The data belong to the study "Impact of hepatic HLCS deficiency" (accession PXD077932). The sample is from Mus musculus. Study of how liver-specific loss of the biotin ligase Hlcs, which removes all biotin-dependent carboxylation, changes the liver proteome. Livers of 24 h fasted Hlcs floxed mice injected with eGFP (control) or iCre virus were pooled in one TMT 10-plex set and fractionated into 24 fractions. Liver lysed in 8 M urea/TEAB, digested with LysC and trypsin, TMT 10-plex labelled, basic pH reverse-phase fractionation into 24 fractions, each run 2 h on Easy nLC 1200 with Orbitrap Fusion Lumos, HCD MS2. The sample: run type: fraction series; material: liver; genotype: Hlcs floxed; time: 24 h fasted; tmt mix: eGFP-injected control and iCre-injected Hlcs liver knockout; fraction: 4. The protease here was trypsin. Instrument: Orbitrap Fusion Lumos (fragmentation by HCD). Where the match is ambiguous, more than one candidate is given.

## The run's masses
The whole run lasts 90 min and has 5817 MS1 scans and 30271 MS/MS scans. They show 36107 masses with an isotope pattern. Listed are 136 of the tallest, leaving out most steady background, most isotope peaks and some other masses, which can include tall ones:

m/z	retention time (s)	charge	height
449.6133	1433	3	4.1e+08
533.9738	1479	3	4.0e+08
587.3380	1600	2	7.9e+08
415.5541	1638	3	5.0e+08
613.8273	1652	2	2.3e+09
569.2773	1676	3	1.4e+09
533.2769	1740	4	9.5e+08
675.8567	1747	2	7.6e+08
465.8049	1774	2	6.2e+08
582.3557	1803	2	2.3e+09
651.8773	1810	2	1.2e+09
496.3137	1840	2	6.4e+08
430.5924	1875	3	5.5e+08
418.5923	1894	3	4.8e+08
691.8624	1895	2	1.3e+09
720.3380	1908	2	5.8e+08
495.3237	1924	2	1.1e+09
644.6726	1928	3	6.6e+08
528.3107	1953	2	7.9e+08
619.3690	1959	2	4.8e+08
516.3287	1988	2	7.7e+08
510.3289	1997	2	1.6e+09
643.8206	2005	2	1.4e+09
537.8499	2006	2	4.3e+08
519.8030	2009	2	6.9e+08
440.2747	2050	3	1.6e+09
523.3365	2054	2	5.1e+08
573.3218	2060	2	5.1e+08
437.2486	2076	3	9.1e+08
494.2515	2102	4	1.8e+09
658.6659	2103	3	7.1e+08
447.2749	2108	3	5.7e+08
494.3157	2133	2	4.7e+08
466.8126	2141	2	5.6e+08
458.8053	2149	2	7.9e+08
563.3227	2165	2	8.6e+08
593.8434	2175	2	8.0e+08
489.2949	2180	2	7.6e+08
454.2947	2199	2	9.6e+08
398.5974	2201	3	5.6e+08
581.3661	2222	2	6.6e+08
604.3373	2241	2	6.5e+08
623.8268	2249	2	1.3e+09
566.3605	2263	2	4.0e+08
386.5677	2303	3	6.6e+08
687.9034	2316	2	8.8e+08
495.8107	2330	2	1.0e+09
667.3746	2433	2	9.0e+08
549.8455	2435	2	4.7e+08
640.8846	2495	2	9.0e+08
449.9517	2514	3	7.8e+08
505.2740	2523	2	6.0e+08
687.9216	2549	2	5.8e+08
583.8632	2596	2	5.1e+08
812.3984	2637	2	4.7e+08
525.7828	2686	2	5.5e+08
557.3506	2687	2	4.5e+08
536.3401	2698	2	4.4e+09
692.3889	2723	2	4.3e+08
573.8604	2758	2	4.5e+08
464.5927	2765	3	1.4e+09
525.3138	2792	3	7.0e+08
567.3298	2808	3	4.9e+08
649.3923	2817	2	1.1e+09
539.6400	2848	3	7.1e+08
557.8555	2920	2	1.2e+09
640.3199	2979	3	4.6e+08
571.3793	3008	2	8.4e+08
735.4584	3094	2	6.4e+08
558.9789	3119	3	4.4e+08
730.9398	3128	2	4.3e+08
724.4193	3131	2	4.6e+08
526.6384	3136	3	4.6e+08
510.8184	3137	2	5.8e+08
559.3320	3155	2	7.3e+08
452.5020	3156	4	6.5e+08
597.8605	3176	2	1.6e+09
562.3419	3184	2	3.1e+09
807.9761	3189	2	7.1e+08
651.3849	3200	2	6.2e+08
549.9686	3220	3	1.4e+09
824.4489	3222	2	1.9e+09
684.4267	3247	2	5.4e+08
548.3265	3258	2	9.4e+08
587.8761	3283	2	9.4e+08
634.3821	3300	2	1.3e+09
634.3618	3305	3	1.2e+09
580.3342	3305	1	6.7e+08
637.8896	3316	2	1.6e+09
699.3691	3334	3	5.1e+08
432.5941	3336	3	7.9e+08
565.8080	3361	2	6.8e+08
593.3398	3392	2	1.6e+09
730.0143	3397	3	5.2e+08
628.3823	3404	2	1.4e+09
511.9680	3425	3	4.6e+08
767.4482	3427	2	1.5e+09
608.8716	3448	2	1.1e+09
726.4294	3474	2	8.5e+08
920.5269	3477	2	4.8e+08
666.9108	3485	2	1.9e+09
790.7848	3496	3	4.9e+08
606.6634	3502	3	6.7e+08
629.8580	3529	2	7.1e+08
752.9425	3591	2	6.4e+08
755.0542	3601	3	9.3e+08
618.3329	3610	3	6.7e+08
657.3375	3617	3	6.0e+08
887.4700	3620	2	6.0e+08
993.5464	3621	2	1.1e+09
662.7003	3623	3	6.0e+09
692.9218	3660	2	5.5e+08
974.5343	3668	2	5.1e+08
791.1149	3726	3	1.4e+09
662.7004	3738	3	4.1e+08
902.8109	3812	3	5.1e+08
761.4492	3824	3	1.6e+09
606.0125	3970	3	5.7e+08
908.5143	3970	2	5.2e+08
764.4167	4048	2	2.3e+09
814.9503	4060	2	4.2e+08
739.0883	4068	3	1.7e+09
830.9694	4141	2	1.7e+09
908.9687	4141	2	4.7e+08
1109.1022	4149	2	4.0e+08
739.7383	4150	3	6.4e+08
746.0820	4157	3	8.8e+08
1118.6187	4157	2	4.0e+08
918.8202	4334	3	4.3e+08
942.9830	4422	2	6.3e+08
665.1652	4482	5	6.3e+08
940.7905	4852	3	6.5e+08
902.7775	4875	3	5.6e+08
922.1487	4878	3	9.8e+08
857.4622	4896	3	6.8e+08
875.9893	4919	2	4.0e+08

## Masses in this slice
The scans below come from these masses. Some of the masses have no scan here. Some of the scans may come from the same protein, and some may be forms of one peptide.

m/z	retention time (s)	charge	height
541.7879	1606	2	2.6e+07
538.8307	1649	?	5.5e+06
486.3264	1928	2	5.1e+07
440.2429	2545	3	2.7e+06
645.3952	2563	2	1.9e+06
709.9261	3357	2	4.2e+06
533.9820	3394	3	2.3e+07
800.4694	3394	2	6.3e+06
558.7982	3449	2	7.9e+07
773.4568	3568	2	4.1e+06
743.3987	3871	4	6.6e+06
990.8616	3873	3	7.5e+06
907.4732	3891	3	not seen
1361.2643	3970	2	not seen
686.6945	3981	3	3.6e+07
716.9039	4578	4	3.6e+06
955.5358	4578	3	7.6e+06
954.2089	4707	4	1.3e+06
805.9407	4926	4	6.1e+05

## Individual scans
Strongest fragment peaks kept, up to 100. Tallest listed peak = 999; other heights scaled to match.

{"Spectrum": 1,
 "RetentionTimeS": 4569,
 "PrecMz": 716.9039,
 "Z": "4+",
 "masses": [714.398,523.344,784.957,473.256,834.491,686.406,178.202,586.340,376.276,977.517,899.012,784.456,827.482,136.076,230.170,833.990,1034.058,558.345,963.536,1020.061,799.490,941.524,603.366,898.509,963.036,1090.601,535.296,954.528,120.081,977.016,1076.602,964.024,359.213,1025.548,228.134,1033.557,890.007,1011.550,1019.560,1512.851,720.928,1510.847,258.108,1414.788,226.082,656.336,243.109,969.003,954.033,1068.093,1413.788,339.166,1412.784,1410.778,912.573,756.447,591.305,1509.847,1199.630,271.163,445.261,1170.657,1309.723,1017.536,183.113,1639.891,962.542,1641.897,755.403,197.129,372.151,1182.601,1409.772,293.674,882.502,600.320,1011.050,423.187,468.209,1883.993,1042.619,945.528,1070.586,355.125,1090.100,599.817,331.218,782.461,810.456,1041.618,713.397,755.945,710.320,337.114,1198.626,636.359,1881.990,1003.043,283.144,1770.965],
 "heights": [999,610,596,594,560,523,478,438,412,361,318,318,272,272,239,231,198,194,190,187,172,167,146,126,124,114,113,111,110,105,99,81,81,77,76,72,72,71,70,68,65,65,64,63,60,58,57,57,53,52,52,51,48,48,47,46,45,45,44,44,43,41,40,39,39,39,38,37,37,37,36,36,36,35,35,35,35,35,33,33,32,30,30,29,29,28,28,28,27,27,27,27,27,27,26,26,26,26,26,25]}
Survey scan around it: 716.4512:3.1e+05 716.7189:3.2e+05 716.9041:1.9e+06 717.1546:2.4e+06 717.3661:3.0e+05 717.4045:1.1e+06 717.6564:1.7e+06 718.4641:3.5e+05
Identified fragments: y1 +K[TMT6plex] = 376.276; y2 +F = 523.344; y3 +Y = 686.406; y4 +L = 799.490; y5 +L = 912.573; y6 +E = 1041.618; y7 +E = 1170.657; y10 2+ +AIR = 755.945; y11 2+ +G = 784.456; y12 2+ +V = 833.990; y13 2+ +E = 898.509; y14 2+ +Q = 962.542; y15 2+ +N = 1019.560; b1 +[TMT6plex]-E = 359.213; b2 +N = 473.256; b3 +L = 586.340; b4 +Q = 714.398; b5 +L = 827.482; b6 +N = 941.524; b8 +QE = 1198.626; b15 2+ = 977.016; b16 2+ +L = 1033.557; b17 2+ +L = 1090.100; y4-NH3 = 782.461; y8-NH3 = 1309.723; y14-NH3 2+ = 954.033; y15-NH3 2+ = 1011.050; b5-NH3 = 810.456; a1 = 331.218; a2 = 445.261; a3 = 558.345; int NL = 228.134; int NQ = 243.109; int QE = 258.108; int NQE = 372.151; imm(F) = 120.081; imm(Y) = 136.076; cleaved tag = 230.170; y10 2+ isotope = 756.447; y11 2+ isotope = 784.957; y14-NH3 2+ isotope = 954.528; y15-NH3 2+ isotope = 1011.550; y6 isotope = 1042.619
Putative peptide: [TMT6plex]-ENLQLNQEVGAIREELLYFK[TMT6plex] (prob. 0.99)
Protein: N-acetyltaurine hydrolase (Pter, Q60866)

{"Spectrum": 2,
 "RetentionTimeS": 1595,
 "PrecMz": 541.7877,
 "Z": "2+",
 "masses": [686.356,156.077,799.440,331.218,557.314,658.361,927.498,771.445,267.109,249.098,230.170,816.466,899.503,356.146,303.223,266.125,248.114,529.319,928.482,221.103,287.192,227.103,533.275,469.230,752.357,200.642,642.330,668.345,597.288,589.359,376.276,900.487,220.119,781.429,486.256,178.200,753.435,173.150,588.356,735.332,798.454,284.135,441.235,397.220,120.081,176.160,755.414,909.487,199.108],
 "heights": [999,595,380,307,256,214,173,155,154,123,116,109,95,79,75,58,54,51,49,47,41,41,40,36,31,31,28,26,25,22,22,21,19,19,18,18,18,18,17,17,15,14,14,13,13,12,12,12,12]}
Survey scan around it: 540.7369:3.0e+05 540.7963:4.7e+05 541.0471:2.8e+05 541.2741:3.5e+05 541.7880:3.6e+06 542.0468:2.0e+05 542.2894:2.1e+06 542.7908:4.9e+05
Identified fragments: y1 +H = 156.077; y2 +Q = 284.135; y3 +L = 397.220; y6 +PEE = 752.357; b1 +[TMT6plex]-T = 331.218; b3 +PE = 557.314; b4 +E = 686.356; b5 +L = 799.440; b6 +Q = 927.498; y2-H2O = 266.125; y2-NH3 = 267.109; y6-NH3 = 735.332; b4-H2O = 668.345; b5-H2O = 781.429; b6-H2O = 909.487; a1 = 303.223; a3 = 529.319; a4 = 658.361; a5 = 771.445; a6 = 899.503; parent-NH3 2+ = 533.275; int PE-CO = 199.108; int PE = 227.103; int PEE = 356.146; int PEEL = 469.230; int PEELQ = 597.288; cleaved tag = 230.170
Putative peptide: [TMT6plex]-TPEELQH (prob. 0.95)
Protein: 2-hydroxyacyl-CoA lyase 1 (Hacl1, Q9QXE0)

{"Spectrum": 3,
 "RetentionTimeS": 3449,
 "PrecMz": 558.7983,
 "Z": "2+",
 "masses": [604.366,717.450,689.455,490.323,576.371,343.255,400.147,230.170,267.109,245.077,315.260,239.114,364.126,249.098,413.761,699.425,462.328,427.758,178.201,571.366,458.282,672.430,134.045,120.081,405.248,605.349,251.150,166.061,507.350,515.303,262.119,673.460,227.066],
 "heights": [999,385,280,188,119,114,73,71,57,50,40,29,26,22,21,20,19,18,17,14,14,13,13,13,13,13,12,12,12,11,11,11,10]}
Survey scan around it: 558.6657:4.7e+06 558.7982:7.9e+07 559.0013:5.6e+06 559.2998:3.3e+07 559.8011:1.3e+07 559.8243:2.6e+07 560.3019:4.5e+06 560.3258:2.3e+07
Identified fragments: y1 +D = 134.045; y3 +HE = 400.147; b1 +[TMT6plex]-L = 343.255; b2 +F = 490.323; b3 +N = 604.366; b4 +I = 717.450; b5 2+ +H = 427.758; y2-H2O = 245.077; a1 = 315.260; a2 = 462.328; a3 = 576.371; a4 = 689.455; int HE-CO = 239.114; int HE-H2O = 249.098; int IH = 251.150; int FN = 262.119; int HE = 267.109; imm(F) = 120.081; cleaved tag = 230.170
Putative peptide: [TMT6plex]-LFNIHED (prob. 0.99)
Protein: Apoptosis-inducing factor 1, mitochondrial (Aifm1, Q9Z0X1)

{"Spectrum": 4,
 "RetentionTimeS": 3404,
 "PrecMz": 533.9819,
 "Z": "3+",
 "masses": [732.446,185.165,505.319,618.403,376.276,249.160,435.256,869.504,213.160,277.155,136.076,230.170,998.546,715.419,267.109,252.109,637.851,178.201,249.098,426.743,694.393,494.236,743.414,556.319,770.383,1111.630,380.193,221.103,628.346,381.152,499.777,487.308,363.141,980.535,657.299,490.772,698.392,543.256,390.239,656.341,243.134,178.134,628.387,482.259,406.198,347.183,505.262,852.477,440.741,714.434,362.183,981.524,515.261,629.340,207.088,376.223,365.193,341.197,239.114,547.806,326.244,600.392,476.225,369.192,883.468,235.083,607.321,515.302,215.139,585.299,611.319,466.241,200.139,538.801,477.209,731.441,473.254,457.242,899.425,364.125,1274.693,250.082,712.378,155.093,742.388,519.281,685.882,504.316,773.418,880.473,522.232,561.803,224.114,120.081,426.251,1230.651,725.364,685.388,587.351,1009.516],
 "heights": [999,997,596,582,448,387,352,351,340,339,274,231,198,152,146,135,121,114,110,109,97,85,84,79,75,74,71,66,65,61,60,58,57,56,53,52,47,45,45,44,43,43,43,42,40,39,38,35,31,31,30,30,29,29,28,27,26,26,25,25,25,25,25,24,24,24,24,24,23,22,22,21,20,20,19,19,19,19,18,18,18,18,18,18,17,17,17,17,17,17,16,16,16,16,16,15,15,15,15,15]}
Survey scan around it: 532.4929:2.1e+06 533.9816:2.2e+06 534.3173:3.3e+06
Identified fragments: y1 +K[TMT6plex] = 376.276; y2 +E = 505.319; y3 +L = 618.403; y4 +N = 732.446; y5 +H = 869.504; y5 2+ = 435.256; y6 +E = 998.546; y6 2+ = 499.777; y7 +L = 1111.630; y7 2+ = 556.319; y8 +Y = 1274.693; y8 2+ = 637.851; y9 2+ +L = 694.393; b2 +LV = 213.160; b3 +L = 326.244; b6 +YLE = 731.441; y2-H2O = 487.308; y3-H2O = 600.392; y4-H2O = 714.434; y4-NH3 = 715.419; y5-NH3 = 852.477; y5-H2O 2+ = 426.251; y5-NH3 2+ = 426.743; y6-H2O = 980.535; y6-NH3 = 981.524; y6-H2O 2+ = 490.772; y7-NH3 2+ = 547.806; y8-NH3 2+ = 629.340; y9-H2O 2+ = 685.388; y9-NH3 2+ = 685.882; a2 = 185.165; int LE-CO = 215.139; int HN-CO = 224.114; int EH-CO = 239.114; int LE = 243.134; int EH-H2O = 249.098; int LY-CO = 249.160; int HN = 252.109; int EH = 267.109; int LY = 277.155; int LEH-H2O = 362.183; int EHN-H2O = 363.141; int HNL = 365.193; int VLY = 376.223; int LEH = 380.193; int EHN = 381.152; int LYL = 390.239; int YLE = 406.198; int LEHN = 494.236; int LYLE = 519.281; int YLEH = 543.256; imm(Y) = 136.076; cleaved tag = 230.170
Putative peptide: LVLYLEHNLEK[TMT6plex] (prob. 0.99)
Protein: Prosaposin (Psap, Q61207)

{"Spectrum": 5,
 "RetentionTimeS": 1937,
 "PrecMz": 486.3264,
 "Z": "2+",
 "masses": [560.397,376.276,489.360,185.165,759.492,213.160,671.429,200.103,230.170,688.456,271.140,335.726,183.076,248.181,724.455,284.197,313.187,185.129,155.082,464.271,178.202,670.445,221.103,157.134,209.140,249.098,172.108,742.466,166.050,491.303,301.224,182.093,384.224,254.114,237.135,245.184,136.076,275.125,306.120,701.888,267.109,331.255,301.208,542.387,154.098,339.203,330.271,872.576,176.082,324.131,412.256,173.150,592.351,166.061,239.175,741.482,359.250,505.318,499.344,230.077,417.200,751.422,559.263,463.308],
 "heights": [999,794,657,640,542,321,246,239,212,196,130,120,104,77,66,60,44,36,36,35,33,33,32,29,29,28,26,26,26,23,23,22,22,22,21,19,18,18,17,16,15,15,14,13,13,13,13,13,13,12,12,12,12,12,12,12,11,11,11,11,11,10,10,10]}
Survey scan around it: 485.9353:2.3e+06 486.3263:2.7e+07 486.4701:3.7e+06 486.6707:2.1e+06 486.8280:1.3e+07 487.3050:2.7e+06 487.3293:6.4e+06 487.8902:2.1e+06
Identified fragments: y1 +K[TMT6plex] = 376.276; y2 +L = 489.360; y3 +A = 560.397; y4 +Q = 688.456; y5 +A = 759.492; y6 +I = 872.576; b2 +VI = 213.160; b3 +A = 284.197; b4 +Q = 412.256; y1-NH3 = 359.250; y3-H2O = 542.387; y4-H2O = 670.445; y4-NH3 = 671.429; y5-NH3 = 742.466; a2 = 185.165; int IA-CO = 157.134; int AQ-CO = 172.108; int IA = 185.129; int AQ = 200.103; int AQA = 271.140; int IAQ = 313.187; int IAQA = 384.224; cleaved tag = 230.170
Putative peptide: VIAQALK[TMT6plex] (prob. 0.99)
Protein: 2-hydroxyacyl-CoA lyase 1 (Hacl1, Q9QXE0)

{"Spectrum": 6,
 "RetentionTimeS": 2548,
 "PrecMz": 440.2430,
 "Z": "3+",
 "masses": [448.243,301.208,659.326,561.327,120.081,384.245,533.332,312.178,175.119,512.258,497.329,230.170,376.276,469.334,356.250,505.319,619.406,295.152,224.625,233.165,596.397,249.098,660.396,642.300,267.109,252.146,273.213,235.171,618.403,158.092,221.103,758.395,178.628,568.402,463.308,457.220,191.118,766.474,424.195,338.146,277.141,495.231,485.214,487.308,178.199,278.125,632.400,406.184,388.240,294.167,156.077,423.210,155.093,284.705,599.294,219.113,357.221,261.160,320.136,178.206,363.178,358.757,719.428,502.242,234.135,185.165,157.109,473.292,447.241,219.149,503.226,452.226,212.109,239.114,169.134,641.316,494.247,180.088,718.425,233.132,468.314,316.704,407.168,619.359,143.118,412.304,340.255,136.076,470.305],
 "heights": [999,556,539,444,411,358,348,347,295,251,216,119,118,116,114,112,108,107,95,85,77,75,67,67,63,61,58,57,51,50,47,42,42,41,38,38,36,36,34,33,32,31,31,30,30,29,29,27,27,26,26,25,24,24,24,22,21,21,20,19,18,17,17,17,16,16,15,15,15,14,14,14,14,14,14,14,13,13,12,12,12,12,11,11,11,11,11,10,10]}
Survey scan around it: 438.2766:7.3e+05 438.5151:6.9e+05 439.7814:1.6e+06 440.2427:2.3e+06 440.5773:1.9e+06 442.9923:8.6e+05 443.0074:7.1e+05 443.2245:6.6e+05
Identified fragments: y1 +R = 175.119; y2 +H = 312.178; y4 +AE = 512.258; y5 +F = 659.326; y6 +V = 758.395; b1 +[TMT6plex]-A = 301.208; b2 +M[Oxidation] = 448.243; b3 +L = 561.327; b4 +V = 660.396; y1-H2O = 157.109; y1-NH3 = 158.092; y2-H2O = 294.167; y2-NH3 = 295.152; y3-H2O = 423.210; y3-NH3 = 424.195; y3-H2O 2+ = 212.109; y4-H2O = 494.247; y4-NH3 = 495.231; y5-H2O = 641.316; y5-NH3 = 642.300; b2-CH4SO = 384.245; b3-CH4SO = 497.329; b4-CH4SO = 596.397; a1 = 273.213; a3 = 533.332; a4 = 632.400; int FA-CO = 191.118; int FA = 219.113; int EH-CO = 239.114; int EH-H2O = 249.098; int EH = 267.109; int AEH-H2O = 320.136; int AEH = 338.146; int FAEH = 485.214; imm(F) = 120.081; cleaved tag = 230.170
Putative peptide: [TMT6plex]-AM[Oxidation]LVFAEHR (prob. 0.99)
Protein: Lysosomal Pro-X carboxypeptidase (Prcp, Q7TMR0)

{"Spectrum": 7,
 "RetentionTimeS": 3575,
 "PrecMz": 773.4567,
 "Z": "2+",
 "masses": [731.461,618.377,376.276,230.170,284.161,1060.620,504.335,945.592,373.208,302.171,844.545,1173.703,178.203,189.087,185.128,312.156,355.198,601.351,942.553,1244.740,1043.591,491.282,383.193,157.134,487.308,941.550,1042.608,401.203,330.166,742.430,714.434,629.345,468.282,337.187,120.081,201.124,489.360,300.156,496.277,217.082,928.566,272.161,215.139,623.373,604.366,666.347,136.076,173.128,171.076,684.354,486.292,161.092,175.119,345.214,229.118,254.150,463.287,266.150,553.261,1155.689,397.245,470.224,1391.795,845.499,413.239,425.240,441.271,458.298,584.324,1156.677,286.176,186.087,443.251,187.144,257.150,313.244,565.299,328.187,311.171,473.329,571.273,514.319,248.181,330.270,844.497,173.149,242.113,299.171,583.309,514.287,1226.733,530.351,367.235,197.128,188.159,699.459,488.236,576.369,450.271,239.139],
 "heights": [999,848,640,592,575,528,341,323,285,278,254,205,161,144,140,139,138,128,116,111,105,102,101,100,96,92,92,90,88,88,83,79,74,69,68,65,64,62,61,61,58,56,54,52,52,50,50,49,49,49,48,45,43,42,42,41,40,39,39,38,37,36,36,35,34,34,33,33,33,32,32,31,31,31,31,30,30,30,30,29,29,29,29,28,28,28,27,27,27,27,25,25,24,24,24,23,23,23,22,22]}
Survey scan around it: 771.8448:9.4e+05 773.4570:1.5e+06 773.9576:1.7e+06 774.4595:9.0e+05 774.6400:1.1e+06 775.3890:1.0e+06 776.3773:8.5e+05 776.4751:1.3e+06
Identified fragments: y1 +K[TMT6plex] = 376.276; y2 +Q = 504.335; y3 +N = 618.377; y4 +I = 731.461; y5 +I = 844.545; y6 +T = 945.592; y7 +D = 1060.620; y8 +I = 1173.703; y9 +A = 1244.740; b2 +TS = 189.087; b3 +I = 302.171; b4 +A = 373.208; b5 +I = 486.292; y2-NH3 = 487.308; y3-NH3 = 601.351; y4-NH3 = 714.434; y6-NH3 = 928.566; y7-H2O = 1042.608; y7-NH3 = 1043.591; y8-H2O = 1155.689; y8-NH3 = 1156.677; y9-H2O = 1226.733; b2-H2O = 171.076; b3-H2O = 284.161; b4-H2O = 355.198; b5-H2O = 468.282; b6-H2O = 583.309; b7-H2O = 684.354; a2 = 161.092; a4 = 345.214; a5 = 458.298; int IA-CO = 157.134; int SI-CO = 173.128; int IA = 185.128; int TI-CO = 187.144; int TI-H2O = 197.128; int SI = 201.124; int TI = 215.139; int DT = 217.082; int ID = 229.118; int SIA-H2O = 254.150; int SIA = 272.161; int AID = 300.156; int IDT-H2O = 312.156; int IDT = 330.166; int AIDT = 401.203; int IAID = 413.239; int IDTI = 443.251; cleaved tag = 230.170
Putative peptide: TSIAIDTIINQK[TMT6plex] (prob. 0.99)
Protein: ATP synthase F(1) complex subunit alpha, mitochondrial (Atp5f1a, Q03265)

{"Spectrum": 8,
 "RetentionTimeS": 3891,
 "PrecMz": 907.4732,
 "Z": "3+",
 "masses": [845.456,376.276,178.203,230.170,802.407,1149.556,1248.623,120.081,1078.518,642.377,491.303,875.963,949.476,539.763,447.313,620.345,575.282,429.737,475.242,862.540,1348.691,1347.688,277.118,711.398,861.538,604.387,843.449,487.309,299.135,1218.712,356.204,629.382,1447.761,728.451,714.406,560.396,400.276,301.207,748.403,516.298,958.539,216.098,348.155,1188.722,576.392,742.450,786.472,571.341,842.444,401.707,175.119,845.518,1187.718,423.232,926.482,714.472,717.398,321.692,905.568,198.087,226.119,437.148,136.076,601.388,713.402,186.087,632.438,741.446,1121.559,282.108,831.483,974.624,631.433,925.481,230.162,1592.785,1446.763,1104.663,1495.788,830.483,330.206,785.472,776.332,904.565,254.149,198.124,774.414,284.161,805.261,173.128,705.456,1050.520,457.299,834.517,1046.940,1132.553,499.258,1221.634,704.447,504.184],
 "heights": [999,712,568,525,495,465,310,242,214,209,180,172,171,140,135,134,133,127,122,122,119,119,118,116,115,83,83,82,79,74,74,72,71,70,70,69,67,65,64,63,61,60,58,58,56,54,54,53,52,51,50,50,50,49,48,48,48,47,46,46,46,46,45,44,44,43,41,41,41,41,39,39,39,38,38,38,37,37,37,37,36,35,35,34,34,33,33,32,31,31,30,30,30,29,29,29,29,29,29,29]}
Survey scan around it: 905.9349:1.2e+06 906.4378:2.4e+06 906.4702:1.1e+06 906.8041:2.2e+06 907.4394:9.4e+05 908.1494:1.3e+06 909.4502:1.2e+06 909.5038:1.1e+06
Identified fragments: y1 +K[TMT6plex] = 376.276; y2 +D = 491.303; y3 +E = 620.345; y4 +Q = 748.403; y5 +P = 845.456; y5 2+ = 423.232; y6 +I = 958.539; b2 +[TMT6plex]-IN = 457.299; b3 +N = 571.341; b4 +A = 642.377; b5 +C[Carbamidomethyl] = 802.407; b6 +F = 949.476; b7 +E = 1078.518; b8 +A = 1149.556; b9 +V = 1248.623; b10 +V = 1347.688; b11 +V = 1446.763; a5 = 774.414; a7 = 1050.520; a8 = 1121.559; int NA = 186.087; int TN-H2O = 198.087; int PQ-CO = 198.124; int TN = 216.098; int PQ = 226.119; int FE = 277.118; int FEA = 348.155; int C[Carbamidomethyl]FE = 437.148; imm(F) = 120.081; cleaved tag = 230.170; b10 isotope = 1348.691
Putative peptide: [TMT6plex]-INNAC[Carbamidomethyl]FEAVVVTNTIPQEDK[TMT6plex] (prob. 0.90)
Protein: Ribose-phosphate pyrophosphokinase 1 (Prps1, Q9D7G0)

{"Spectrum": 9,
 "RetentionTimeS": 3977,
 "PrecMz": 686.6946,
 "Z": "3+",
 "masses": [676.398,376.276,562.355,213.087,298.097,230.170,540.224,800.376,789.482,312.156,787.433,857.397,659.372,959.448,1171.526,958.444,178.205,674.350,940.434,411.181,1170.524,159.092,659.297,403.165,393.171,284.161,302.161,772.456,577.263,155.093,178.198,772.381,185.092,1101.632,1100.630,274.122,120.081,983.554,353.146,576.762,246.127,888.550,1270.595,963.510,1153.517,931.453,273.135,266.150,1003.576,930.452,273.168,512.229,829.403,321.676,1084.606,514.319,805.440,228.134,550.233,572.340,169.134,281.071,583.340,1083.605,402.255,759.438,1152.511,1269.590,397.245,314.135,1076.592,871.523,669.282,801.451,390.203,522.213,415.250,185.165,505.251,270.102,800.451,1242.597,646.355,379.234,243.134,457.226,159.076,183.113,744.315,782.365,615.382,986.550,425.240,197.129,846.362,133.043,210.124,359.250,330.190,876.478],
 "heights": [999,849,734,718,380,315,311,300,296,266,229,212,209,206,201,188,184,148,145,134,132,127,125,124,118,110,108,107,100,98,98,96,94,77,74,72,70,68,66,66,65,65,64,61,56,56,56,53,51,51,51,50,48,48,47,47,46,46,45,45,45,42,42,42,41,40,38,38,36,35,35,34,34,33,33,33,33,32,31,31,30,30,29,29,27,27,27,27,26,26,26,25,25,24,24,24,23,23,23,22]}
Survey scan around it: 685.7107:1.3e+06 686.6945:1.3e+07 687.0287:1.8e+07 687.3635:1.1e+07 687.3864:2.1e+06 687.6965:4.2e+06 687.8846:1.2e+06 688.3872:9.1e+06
Identified fragments: y1 +K[TMT6plex] = 376.276; y2 +W = 562.355; y3 +N = 676.398; y4 +I = 789.482; y5 +V = 888.550; y6 +D = 1003.576; y7 +P = 1100.630; b2 +HC[Carbamidomethyl] = 298.097; b3 +L = 411.181; b4 +E = 540.224; b6 +FL = 800.376; b7 +G = 857.397; b8 +T = 958.444; b10 +PD = 1170.524; b11 +V = 1269.590; y1-NH3 = 359.250; y2-NH3 2+ = 273.168; y3-NH3 = 659.372; y3-NH3 2+ = 330.190; y4-NH3 = 772.456; y5-NH3 = 871.523; y6-NH3 = 986.550; y7-NH3 = 1083.605; b3-H2O = 393.171; b4-H2O = 522.213; b5-H2O = 669.282; b6-H2O = 782.365; b8-H2O = 940.434; b10-H2O = 1152.511; b10-H2O 2+ = 576.762; a2 = 270.102; a4 = 512.229; a6 = 772.381; a7 = 829.403; a8 = 930.452; int GT = 159.076; int PD-CO = 185.092; int PD = 213.087; int IN = 228.134; int LE = 243.134; int C[Carbamidomethyl]L-CO = 246.127; int C[Carbamidomethyl]L = 274.122; int PDV = 312.156; int TPD = 314.135; int LEF = 390.203; int C[Carbamidomethyl]LE = 403.165; int PDVI = 425.240; int C[Carbamidomethyl]LEF = 550.233; imm(F) = 120.081; imm(C(cam)) = 133.043; imm(W) = 159.092; cleaved tag = 230.170; a8 isotope = 931.453; b8 isotope = 959.448; y7-NH3 isotope = 1084.606; y7 isotope = 1101.632
Putative peptide: HC[Carbamidomethyl]LEFLGTPDVINWK[TMT6plex] (prob. 0.99)
Protein: Glycine N-acyltransferase-like protein (Gm4952, Q5FW57)

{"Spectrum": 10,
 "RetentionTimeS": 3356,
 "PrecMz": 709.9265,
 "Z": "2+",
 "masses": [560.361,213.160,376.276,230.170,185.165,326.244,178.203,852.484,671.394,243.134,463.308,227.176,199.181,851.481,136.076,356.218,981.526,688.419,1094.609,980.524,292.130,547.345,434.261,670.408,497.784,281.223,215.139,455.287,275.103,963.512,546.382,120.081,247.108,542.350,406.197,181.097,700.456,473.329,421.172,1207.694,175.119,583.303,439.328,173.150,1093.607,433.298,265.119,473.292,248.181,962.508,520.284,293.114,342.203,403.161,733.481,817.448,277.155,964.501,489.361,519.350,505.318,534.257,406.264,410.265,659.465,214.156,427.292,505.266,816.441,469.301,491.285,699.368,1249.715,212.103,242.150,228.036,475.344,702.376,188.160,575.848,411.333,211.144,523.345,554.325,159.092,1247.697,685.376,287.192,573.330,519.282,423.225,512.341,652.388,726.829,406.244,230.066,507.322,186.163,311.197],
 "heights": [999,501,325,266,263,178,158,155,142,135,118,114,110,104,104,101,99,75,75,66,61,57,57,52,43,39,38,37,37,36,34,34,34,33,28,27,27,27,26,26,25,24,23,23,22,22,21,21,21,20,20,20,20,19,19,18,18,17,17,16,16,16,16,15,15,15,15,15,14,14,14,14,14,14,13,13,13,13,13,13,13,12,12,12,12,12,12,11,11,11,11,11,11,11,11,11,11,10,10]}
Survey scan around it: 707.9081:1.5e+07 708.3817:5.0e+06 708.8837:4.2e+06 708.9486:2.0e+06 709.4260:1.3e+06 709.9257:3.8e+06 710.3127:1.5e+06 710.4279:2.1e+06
Identified fragments: y1 +K[TMT6plex] = 376.276; y2 +S = 463.308; y3 +P = 560.361; y4 +Q = 688.419; y5 +Y = 851.481; y6 +E = 980.524; y7 +L = 1093.607; b2 +IV = 213.160; b3 +I = 326.244; b4 +L = 439.328; y3-H2O = 542.350; y4-H2O = 670.408; y4-NH3 = 671.394; y6-H2O = 962.508; a2 = 185.165; a4 = 411.333; int IL-CO = 199.181; int LE-CO = 215.139; int IL = 227.176; int LE = 243.134; int EY-CO = 265.119; int EY-H2O = 275.103; int YQ = 292.130; int EY = 293.114; int ILE = 356.218; int EYQ-H2O = 403.161; int LEY = 406.197; int EYQ = 421.172; int VILE = 455.287; int ILEY = 519.282; int LEYQ = 534.257; imm(Y) = 136.076; cleaved tag = 230.170
Putative peptide: IVILEYQPSK[TMT6plex] (prob. 0.99)
Protein: Splicing factor 3B subunit 3 (Sf3b3, Q921M3)

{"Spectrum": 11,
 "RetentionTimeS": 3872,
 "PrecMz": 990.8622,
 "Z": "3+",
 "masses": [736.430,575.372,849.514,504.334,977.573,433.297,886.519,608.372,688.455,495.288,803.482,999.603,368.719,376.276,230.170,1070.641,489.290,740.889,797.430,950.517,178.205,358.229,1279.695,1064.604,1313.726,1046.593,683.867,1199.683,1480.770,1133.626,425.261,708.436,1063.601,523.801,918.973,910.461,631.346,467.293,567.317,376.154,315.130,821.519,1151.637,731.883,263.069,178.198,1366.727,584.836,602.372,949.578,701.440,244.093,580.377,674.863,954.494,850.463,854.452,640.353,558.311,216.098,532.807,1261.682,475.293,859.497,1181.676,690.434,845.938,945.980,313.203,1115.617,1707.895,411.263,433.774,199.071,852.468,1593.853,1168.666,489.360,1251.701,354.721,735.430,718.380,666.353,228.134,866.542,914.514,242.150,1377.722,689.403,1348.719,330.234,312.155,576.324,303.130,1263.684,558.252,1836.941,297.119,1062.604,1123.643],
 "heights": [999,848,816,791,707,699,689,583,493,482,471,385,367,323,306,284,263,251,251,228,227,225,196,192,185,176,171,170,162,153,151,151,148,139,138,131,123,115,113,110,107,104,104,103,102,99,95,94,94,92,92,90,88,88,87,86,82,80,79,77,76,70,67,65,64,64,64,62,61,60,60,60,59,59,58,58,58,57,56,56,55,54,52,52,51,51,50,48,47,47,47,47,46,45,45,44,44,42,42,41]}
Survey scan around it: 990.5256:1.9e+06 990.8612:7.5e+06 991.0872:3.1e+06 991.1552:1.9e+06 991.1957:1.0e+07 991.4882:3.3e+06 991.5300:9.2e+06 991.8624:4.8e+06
Identified fragments: y1 +K[TMT6plex] = 376.276; y2 +G = 433.297; y3 +A = 504.334; y4 +A = 575.372; y5 +L = 688.455; y6 +D = 803.482; y7 +M[Oxidation] = 950.517; y8 +I = 1063.601; y10 +EA = 1263.684; y11 +N = 1377.722; b1 +[TMT6plex]-Q = 358.229; b2 +H = 495.288; b3 +L = 608.372; b4 +Q = 736.430; b4 2+ = 368.719; b5 +I = 849.514; b5 2+ = 425.261; b6 +Q = 977.573; b6 2+ = 489.290; b7 +S = 1064.604; b7 2+ = 532.807; b8 +S = 1151.637; b8 2+ = 576.324; b9 +Q = 1279.695; b9 2+ = 640.353; b10 +S = 1366.727; b10 2+ = 683.867; b11 +N = 1480.770; b11 2+ = 740.889; b12 +L = 1593.853; b12 2+ = 797.430; b13 +N = 1707.895; b13 2+ = 854.452; b14 +E = 1836.941; b14 2+ = 918.973; b15 2+ +A = 954.494; y7-CH4SO = 886.519; y8-CH4SO = 999.603; y9-CH4SO = 1070.641; y10-CH4SO = 1199.683; y11-CH4SO = 1313.726; b7-H2O = 1046.593; b7-H2O 2+ = 523.801; b8-H2O = 1133.626; b8-H2O 2+ = 567.317; b9-H2O = 1261.682; b9-H2O 2+ = 631.346; b10-H2O = 1348.719; b10-H2O 2+ = 674.863; b11-H2O 2+ = 731.883; b13-NH3 2+ = 845.938; b15-NH3 2+ = 945.980; a1 = 330.234; a2 = 467.293; a3 = 580.377; a4 = 708.436; a5 = 821.519; a6 = 949.578; a8 = 1123.643; a9 = 1251.701; int QS = 216.098; int NL = 228.134; int LQ = 242.150; int NE = 244.093; int M[Oxidation]D = 263.069; int NEA-H2O = 297.119; int QSS = 303.130; int NEA = 315.130; int IM[Oxidation]D = 376.154; cleaved tag = 230.170
Putative peptide: [TMT6plex]-QHLQIQSSQSNLNEAIM[Oxidation]DLAAGK[TMT6plex] (prob. 0.99)
Protein: Glycine N-acyltransferase-like protein (Gm4952, Q5FW57)

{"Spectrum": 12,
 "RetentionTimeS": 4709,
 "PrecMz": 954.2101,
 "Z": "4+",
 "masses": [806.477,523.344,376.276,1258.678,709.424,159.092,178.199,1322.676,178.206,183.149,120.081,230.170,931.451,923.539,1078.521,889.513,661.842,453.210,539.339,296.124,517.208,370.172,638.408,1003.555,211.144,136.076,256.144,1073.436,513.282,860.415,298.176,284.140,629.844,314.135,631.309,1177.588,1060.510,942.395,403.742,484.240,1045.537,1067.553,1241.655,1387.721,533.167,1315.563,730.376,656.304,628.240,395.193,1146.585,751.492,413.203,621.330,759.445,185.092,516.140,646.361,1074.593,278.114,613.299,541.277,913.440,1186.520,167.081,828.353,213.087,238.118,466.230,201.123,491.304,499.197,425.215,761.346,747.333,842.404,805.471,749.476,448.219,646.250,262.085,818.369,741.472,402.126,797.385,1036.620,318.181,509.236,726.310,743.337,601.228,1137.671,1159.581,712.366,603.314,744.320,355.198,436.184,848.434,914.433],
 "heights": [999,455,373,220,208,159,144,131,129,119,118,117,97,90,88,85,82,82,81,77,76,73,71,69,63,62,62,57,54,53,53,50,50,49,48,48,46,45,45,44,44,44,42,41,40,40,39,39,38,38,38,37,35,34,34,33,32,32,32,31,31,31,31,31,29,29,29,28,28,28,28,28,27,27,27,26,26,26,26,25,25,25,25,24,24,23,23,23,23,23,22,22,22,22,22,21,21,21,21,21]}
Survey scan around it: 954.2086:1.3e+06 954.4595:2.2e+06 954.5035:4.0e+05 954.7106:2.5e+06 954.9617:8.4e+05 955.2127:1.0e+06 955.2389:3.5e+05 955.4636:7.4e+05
Identified fragments: nothing assigned
Putative peptide: unidentified

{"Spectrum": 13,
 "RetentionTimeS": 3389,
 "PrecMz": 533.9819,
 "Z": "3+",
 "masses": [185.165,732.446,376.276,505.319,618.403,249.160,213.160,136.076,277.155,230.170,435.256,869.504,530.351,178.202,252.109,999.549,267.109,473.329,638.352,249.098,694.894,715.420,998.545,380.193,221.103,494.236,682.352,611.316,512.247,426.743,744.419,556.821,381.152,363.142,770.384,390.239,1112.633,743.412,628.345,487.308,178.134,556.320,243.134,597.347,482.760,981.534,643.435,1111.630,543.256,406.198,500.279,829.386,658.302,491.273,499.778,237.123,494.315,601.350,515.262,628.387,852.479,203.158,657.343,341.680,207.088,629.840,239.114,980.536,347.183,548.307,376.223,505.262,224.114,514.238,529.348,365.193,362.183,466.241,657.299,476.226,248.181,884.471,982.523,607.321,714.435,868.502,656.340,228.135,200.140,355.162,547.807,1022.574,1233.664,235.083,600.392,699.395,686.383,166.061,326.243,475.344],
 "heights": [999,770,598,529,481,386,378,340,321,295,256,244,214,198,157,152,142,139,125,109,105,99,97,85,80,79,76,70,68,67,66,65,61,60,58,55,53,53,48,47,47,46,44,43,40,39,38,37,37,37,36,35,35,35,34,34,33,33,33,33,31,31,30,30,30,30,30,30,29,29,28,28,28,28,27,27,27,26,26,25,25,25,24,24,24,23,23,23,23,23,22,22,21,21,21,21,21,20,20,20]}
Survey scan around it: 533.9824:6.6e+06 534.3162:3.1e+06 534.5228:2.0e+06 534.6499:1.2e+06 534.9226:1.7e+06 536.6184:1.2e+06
Same precursor as scan 4 and at about the same time. Recurring here: scan 4's y3, y4, y5, y5 2+, y6, y6 2+, y7 and y7 2+.
Identified fragments: y1 +K[TMT6plex] = 376.276; y2 +E = 505.319; y3 +L = 618.403; y4 +N = 732.446; y5 +H = 869.504; y5 2+ = 435.256; y6 +E = 998.545; y6 2+ = 499.778; y7 +L = 1111.630; y7 2+ = 556.320; b2 +LV = 213.160; b3 +L = 326.243; y2-H2O = 487.308; y3-H2O = 600.392; y4-H2O = 714.435; y4-NH3 = 715.420; y5-NH3 = 852.479; y5-NH3 2+ = 426.743; y6-H2O = 980.536; y7-NH3 2+ = 547.807; a2 = 185.165; int NL-CO = 200.140; int HN-CO = 224.114; int NL = 228.135; int EH-CO = 239.114; int LE = 243.134; int EH-H2O = 249.098; int LY-CO = 249.160; int HN = 252.109; int EH = 267.109; int LY = 277.155; int LEH-H2O = 362.183; int EHN-H2O = 363.142; int HNL = 365.193; int VLY = 376.223; int LEH = 380.193; int EHN = 381.152; int LYL = 390.239; int YLE = 406.198; int LEHN = 494.236; int YLEH = 543.256; imm(Y) = 136.076; cleaved tag = 230.170; y6 2+ isotope = 500.279; y7-NH3 2+ isotope = 548.307
Putative peptide: LVLYLEHNLEK[TMT6plex] (prob. 0.99)
Protein: Prosaposin (Psap, Q61207)

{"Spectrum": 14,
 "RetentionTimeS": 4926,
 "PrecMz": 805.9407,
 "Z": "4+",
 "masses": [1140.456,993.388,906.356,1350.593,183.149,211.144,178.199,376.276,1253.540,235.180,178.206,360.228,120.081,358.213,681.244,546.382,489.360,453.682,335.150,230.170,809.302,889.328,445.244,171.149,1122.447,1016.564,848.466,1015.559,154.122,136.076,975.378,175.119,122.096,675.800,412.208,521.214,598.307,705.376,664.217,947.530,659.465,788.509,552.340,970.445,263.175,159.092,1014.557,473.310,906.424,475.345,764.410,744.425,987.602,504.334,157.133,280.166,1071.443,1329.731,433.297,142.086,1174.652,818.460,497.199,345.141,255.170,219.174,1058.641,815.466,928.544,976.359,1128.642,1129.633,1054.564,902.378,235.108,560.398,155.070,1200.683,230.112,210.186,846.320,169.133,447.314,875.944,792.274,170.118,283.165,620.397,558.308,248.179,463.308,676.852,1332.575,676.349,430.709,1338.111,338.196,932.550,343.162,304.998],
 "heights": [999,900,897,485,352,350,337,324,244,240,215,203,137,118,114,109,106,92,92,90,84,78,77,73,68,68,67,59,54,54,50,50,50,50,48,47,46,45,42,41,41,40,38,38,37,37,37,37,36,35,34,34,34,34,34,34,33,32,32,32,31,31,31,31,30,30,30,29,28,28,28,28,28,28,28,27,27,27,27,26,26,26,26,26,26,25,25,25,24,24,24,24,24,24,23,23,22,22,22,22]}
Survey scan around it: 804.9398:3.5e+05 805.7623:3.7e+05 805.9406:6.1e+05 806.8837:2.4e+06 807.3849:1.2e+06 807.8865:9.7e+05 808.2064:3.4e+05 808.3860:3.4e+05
Identified fragments: y1 +K[TMT6plex] = 376.276; y2 +I = 489.360; y3 +G = 546.382; y4 +L = 659.465; y5 +E = 788.509; y7 +AQ = 987.602; y8 +A = 1058.641; b2 +TQ = 230.112; b3 +D = 345.141; b9 = 1071.443; imm(F) = 120.081; imm(Y) = 136.076; cleaved tag = 230.170
Putative peptide: TQDVEYMFGVVGIPVTEIALAAQELGIK[TMT6plex] (prob. 0.90)
Protein: 2-hydroxyacyl-CoA lyase 1 (Hacl1, Q9QXE0)

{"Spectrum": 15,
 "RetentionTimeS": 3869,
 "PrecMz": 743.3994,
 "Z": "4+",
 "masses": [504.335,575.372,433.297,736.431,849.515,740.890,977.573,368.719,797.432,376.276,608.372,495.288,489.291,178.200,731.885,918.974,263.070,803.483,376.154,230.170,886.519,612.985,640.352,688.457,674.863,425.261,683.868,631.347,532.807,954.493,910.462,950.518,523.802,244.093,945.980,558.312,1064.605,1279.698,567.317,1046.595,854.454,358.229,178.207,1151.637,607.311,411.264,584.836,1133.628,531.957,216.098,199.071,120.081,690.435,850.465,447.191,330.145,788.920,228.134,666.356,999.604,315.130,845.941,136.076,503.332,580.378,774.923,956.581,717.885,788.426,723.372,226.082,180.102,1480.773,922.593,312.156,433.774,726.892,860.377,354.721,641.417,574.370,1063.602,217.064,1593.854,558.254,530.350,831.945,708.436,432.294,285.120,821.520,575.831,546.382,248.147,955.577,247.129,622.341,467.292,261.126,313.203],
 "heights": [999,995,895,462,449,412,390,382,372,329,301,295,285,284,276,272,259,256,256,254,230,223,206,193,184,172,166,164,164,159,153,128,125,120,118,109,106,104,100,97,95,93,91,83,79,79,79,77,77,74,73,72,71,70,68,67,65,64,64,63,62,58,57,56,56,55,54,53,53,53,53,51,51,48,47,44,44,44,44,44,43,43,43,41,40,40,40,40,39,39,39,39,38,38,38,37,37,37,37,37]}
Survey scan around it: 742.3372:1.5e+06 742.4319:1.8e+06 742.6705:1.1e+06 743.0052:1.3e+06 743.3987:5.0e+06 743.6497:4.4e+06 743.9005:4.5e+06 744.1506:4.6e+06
Same neutral mass as scan 11, at another charge and at about the same time. Recurring here: that scan's y1, y2, y3, y4, y5, y6, y7 and y8.
Identified fragments: y1 +K[TMT6plex] = 376.276; y2 +G = 433.297; y3 +A = 504.335; y4 +A = 575.372; y5 +L = 688.457; y6 +D = 803.483; y7 +M[Oxidation] = 950.518; y8 +I = 1063.602; b1 +[TMT6plex]-Q = 358.229; b2 +H = 495.288; b2 2+ = 248.147; b3 +L = 608.372; b4 +Q = 736.431; b4 2+ = 368.719; b5 +I = 849.515; b5 2+ = 425.261; b6 +Q = 977.573; b6 2+ = 489.291; b7 +S = 1064.605; b7 2+ = 532.807; b8 +S = 1151.637; b9 +Q = 1279.698; b9 2+ = 640.352; b10 2+ +S = 683.868; b11 +N = 1480.773; b11 2+ = 740.890; b12 +L = 1593.854; b12 2+ = 797.432; b13 2+ +N = 854.454; b14 2+ +E = 918.974; b15 2+ +A = 954.493; y7-CH4SO = 886.519; y8-CH4SO = 999.604; b7-H2O = 1046.595; b7-H2O 2+ = 523.802; b8-H2O = 1133.628; b8-H2O 2+ = 567.317; b9-H2O 2+ = 631.347; b10-H2O 2+ = 674.863; b11-H2O 2+ = 731.885; b12-H2O 2+ = 788.426; b12-NH3 2+ = 788.920; b13-NH3 2+ = 845.941; b15-NH3 2+ = 945.980; a2 = 467.292; a3 = 580.378; a4 = 708.436; a5 = 821.520; int QS = 216.098; int NE-H2O = 226.082; int NL = 228.134; int NE = 244.093; int IM[Oxidation] = 261.126; int M[Oxidation]D = 263.070; int NEA = 315.130; int IM[Oxidation]D = 376.154; int AIM[Oxidation]D = 447.191; cleaved tag = 230.170
Putative peptide: [TMT6plex]-QHLQIQSSQSNLNEAIM[Oxidation]DLAAGK[TMT6plex] (prob. 0.99)
Protein: Glycine N-acyltransferase-like protein (Gm4952, Q5FW57)

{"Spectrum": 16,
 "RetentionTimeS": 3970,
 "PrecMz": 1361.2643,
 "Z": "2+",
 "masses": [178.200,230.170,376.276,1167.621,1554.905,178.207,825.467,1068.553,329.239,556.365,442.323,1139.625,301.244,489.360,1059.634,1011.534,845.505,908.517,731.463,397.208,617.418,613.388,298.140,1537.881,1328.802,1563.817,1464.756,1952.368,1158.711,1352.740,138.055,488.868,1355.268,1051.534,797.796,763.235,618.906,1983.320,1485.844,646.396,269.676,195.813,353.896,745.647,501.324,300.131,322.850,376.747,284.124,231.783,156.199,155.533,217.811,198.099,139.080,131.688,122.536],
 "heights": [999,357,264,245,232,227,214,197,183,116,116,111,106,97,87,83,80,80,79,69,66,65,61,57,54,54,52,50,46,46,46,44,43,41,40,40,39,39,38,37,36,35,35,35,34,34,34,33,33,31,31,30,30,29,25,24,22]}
Identified fragments: y1 +K[TMT6plex] = 376.276; y2 +I = 489.360; y3 +Q = 617.418; y4 +N = 731.463; y5 +N = 845.505; y7 +TL = 1059.634; y8 +V = 1158.711; y10 +AV = 1328.802; y12 +PE = 1554.905; b1 +[TMT6plex]-V = 329.239; b2 +L = 442.323; b3 +N = 556.365; b4 +G = 613.388; b6 +PD = 825.467; b8 +GE = 1011.534; b9 +G = 1068.553; b10 +V = 1167.621; b13 +PEA = 1464.756; b14 +V = 1563.817; y12-NH3 = 1537.881; b9-NH3 = 1051.534; a1 = 301.244; a10 = 1139.625; parent-NH3 2+ = 1352.740; int PEA = 298.140; int VPEA = 397.208; cleaved tag = 230.170
Putative peptide: [TMT6plex]-VLNGPDGEGVPEAVVTLNNQIK[TMT6plex] (prob. 0.99)
Protein: BOS complex subunit NOMO1 (Nomo1, Q6GQT9)

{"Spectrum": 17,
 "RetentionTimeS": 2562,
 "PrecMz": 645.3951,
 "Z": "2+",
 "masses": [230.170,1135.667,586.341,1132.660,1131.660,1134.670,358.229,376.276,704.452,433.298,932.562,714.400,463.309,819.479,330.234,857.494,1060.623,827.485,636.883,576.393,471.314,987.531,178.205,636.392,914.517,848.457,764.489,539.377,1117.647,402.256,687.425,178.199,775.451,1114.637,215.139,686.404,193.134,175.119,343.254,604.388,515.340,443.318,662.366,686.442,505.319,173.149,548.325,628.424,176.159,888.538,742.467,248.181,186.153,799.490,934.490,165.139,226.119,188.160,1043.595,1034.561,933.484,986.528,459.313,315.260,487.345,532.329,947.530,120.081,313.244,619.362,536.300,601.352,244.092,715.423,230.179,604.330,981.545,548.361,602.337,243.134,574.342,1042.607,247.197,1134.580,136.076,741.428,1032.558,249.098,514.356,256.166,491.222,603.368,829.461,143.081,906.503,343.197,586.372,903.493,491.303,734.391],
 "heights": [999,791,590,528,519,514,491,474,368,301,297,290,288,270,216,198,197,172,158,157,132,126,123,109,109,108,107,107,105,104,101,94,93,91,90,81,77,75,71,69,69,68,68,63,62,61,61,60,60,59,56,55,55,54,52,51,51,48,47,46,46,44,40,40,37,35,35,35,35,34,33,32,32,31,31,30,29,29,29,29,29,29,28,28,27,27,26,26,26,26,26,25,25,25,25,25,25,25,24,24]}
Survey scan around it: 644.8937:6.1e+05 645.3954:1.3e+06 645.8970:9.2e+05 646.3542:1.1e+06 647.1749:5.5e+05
Identified fragments: y1 +K[TMT6plex] = 376.276; y2 +S = 463.309; y3 +L = 576.393; y4 +Q = 704.452; y5 +D = 819.479; y6 +I = 932.562; b1 +[TMT6plex]-Q = 358.229; b2 +I = 471.314; b3 +D = 586.341; b4 +Q = 714.400; b5 +L = 827.485; b6 +S = 914.517; y4-H2O = 686.442; y4-NH3 = 687.425; a1 = 330.234; a2 = 443.318; a4 = 686.404; a5 = 799.490; parent-H2O 2+ = 636.392; parent-NH3 2+ = 636.883; cleaved tag = 230.170
Putative peptide: [TMT6plex]-QIDQLSK[TMT6plex] (prob. 0.99)
Protein: Thyroid hormone receptor interactor 11 (Trip11, B2RY51)

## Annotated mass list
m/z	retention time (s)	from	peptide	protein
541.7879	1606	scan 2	[TMT6plex]-TPEELQH	Hacl1
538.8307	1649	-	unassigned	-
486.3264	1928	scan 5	VIAQALK[TMT6plex]	Hacl1
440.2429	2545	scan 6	[TMT6plex]-AM[Oxidation]LVFAEHR	Prcp
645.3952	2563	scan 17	[TMT6plex]-QIDQLSK[TMT6plex]	Trip11
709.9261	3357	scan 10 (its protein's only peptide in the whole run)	IVILEYQPSK[TMT6plex]	Sf3b3 (rests on one peptide)
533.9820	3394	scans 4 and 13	LVLYLEHNLEK[TMT6plex]	Psap
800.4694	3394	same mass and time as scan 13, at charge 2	LVLYLEHNLEK[TMT6plex]	Psap
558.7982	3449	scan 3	[TMT6plex]-LFNIHED	Aifm1
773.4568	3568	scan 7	TSIAIDTIINQK[TMT6plex]	Atp5f1a
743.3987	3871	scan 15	[TMT6plex]-QHLQIQSSQSNLNEAIM[Oxidation]DLAAGK[TMT6plex]	Gm4952
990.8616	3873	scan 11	[TMT6plex]-QHLQIQSSQSNLNEAIM[Oxidation]DLAAGK[TMT6plex]	Gm4952
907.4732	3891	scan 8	[TMT6plex]-INNAC[Carbamidomethyl]FEAVVVTNTIPQEDK[TMT6plex]	Prps1
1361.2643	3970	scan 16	[TMT6plex]-VLNGPDGEGVPEAVVTLNNQIK[TMT6plex]	Nomo1
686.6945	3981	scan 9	HC[Carbamidomethyl]LEFLGTPDVINWK[TMT6plex]	Gm4952
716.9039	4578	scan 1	[TMT6plex]-ENLQLNQEVGAIREELLYFK[TMT6plex]	Pter
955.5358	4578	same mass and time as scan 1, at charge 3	[TMT6plex]-ENLQLNQEVGAIREELLYFK[TMT6plex]	Pter
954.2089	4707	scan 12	unassigned	-
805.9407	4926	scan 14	TQDVEYMFGVVGIPVTEIALAAQELGIK[TMT6plex]	Hacl1

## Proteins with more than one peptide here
- Scans 2, 5 and 14: 3 peptides of 2-hydroxyacyl-CoA lyase 1 (Hacl1, Q9QXE0). These scans cover residues 22-56 and 537-543 of its 581 residues.
- Scans 9, 11 and 15: 2 peptides of Glycine N-acyltransferase-like protein (Gm4952, Q5FW57). These scans cover residues 84-121 of its 296 residues.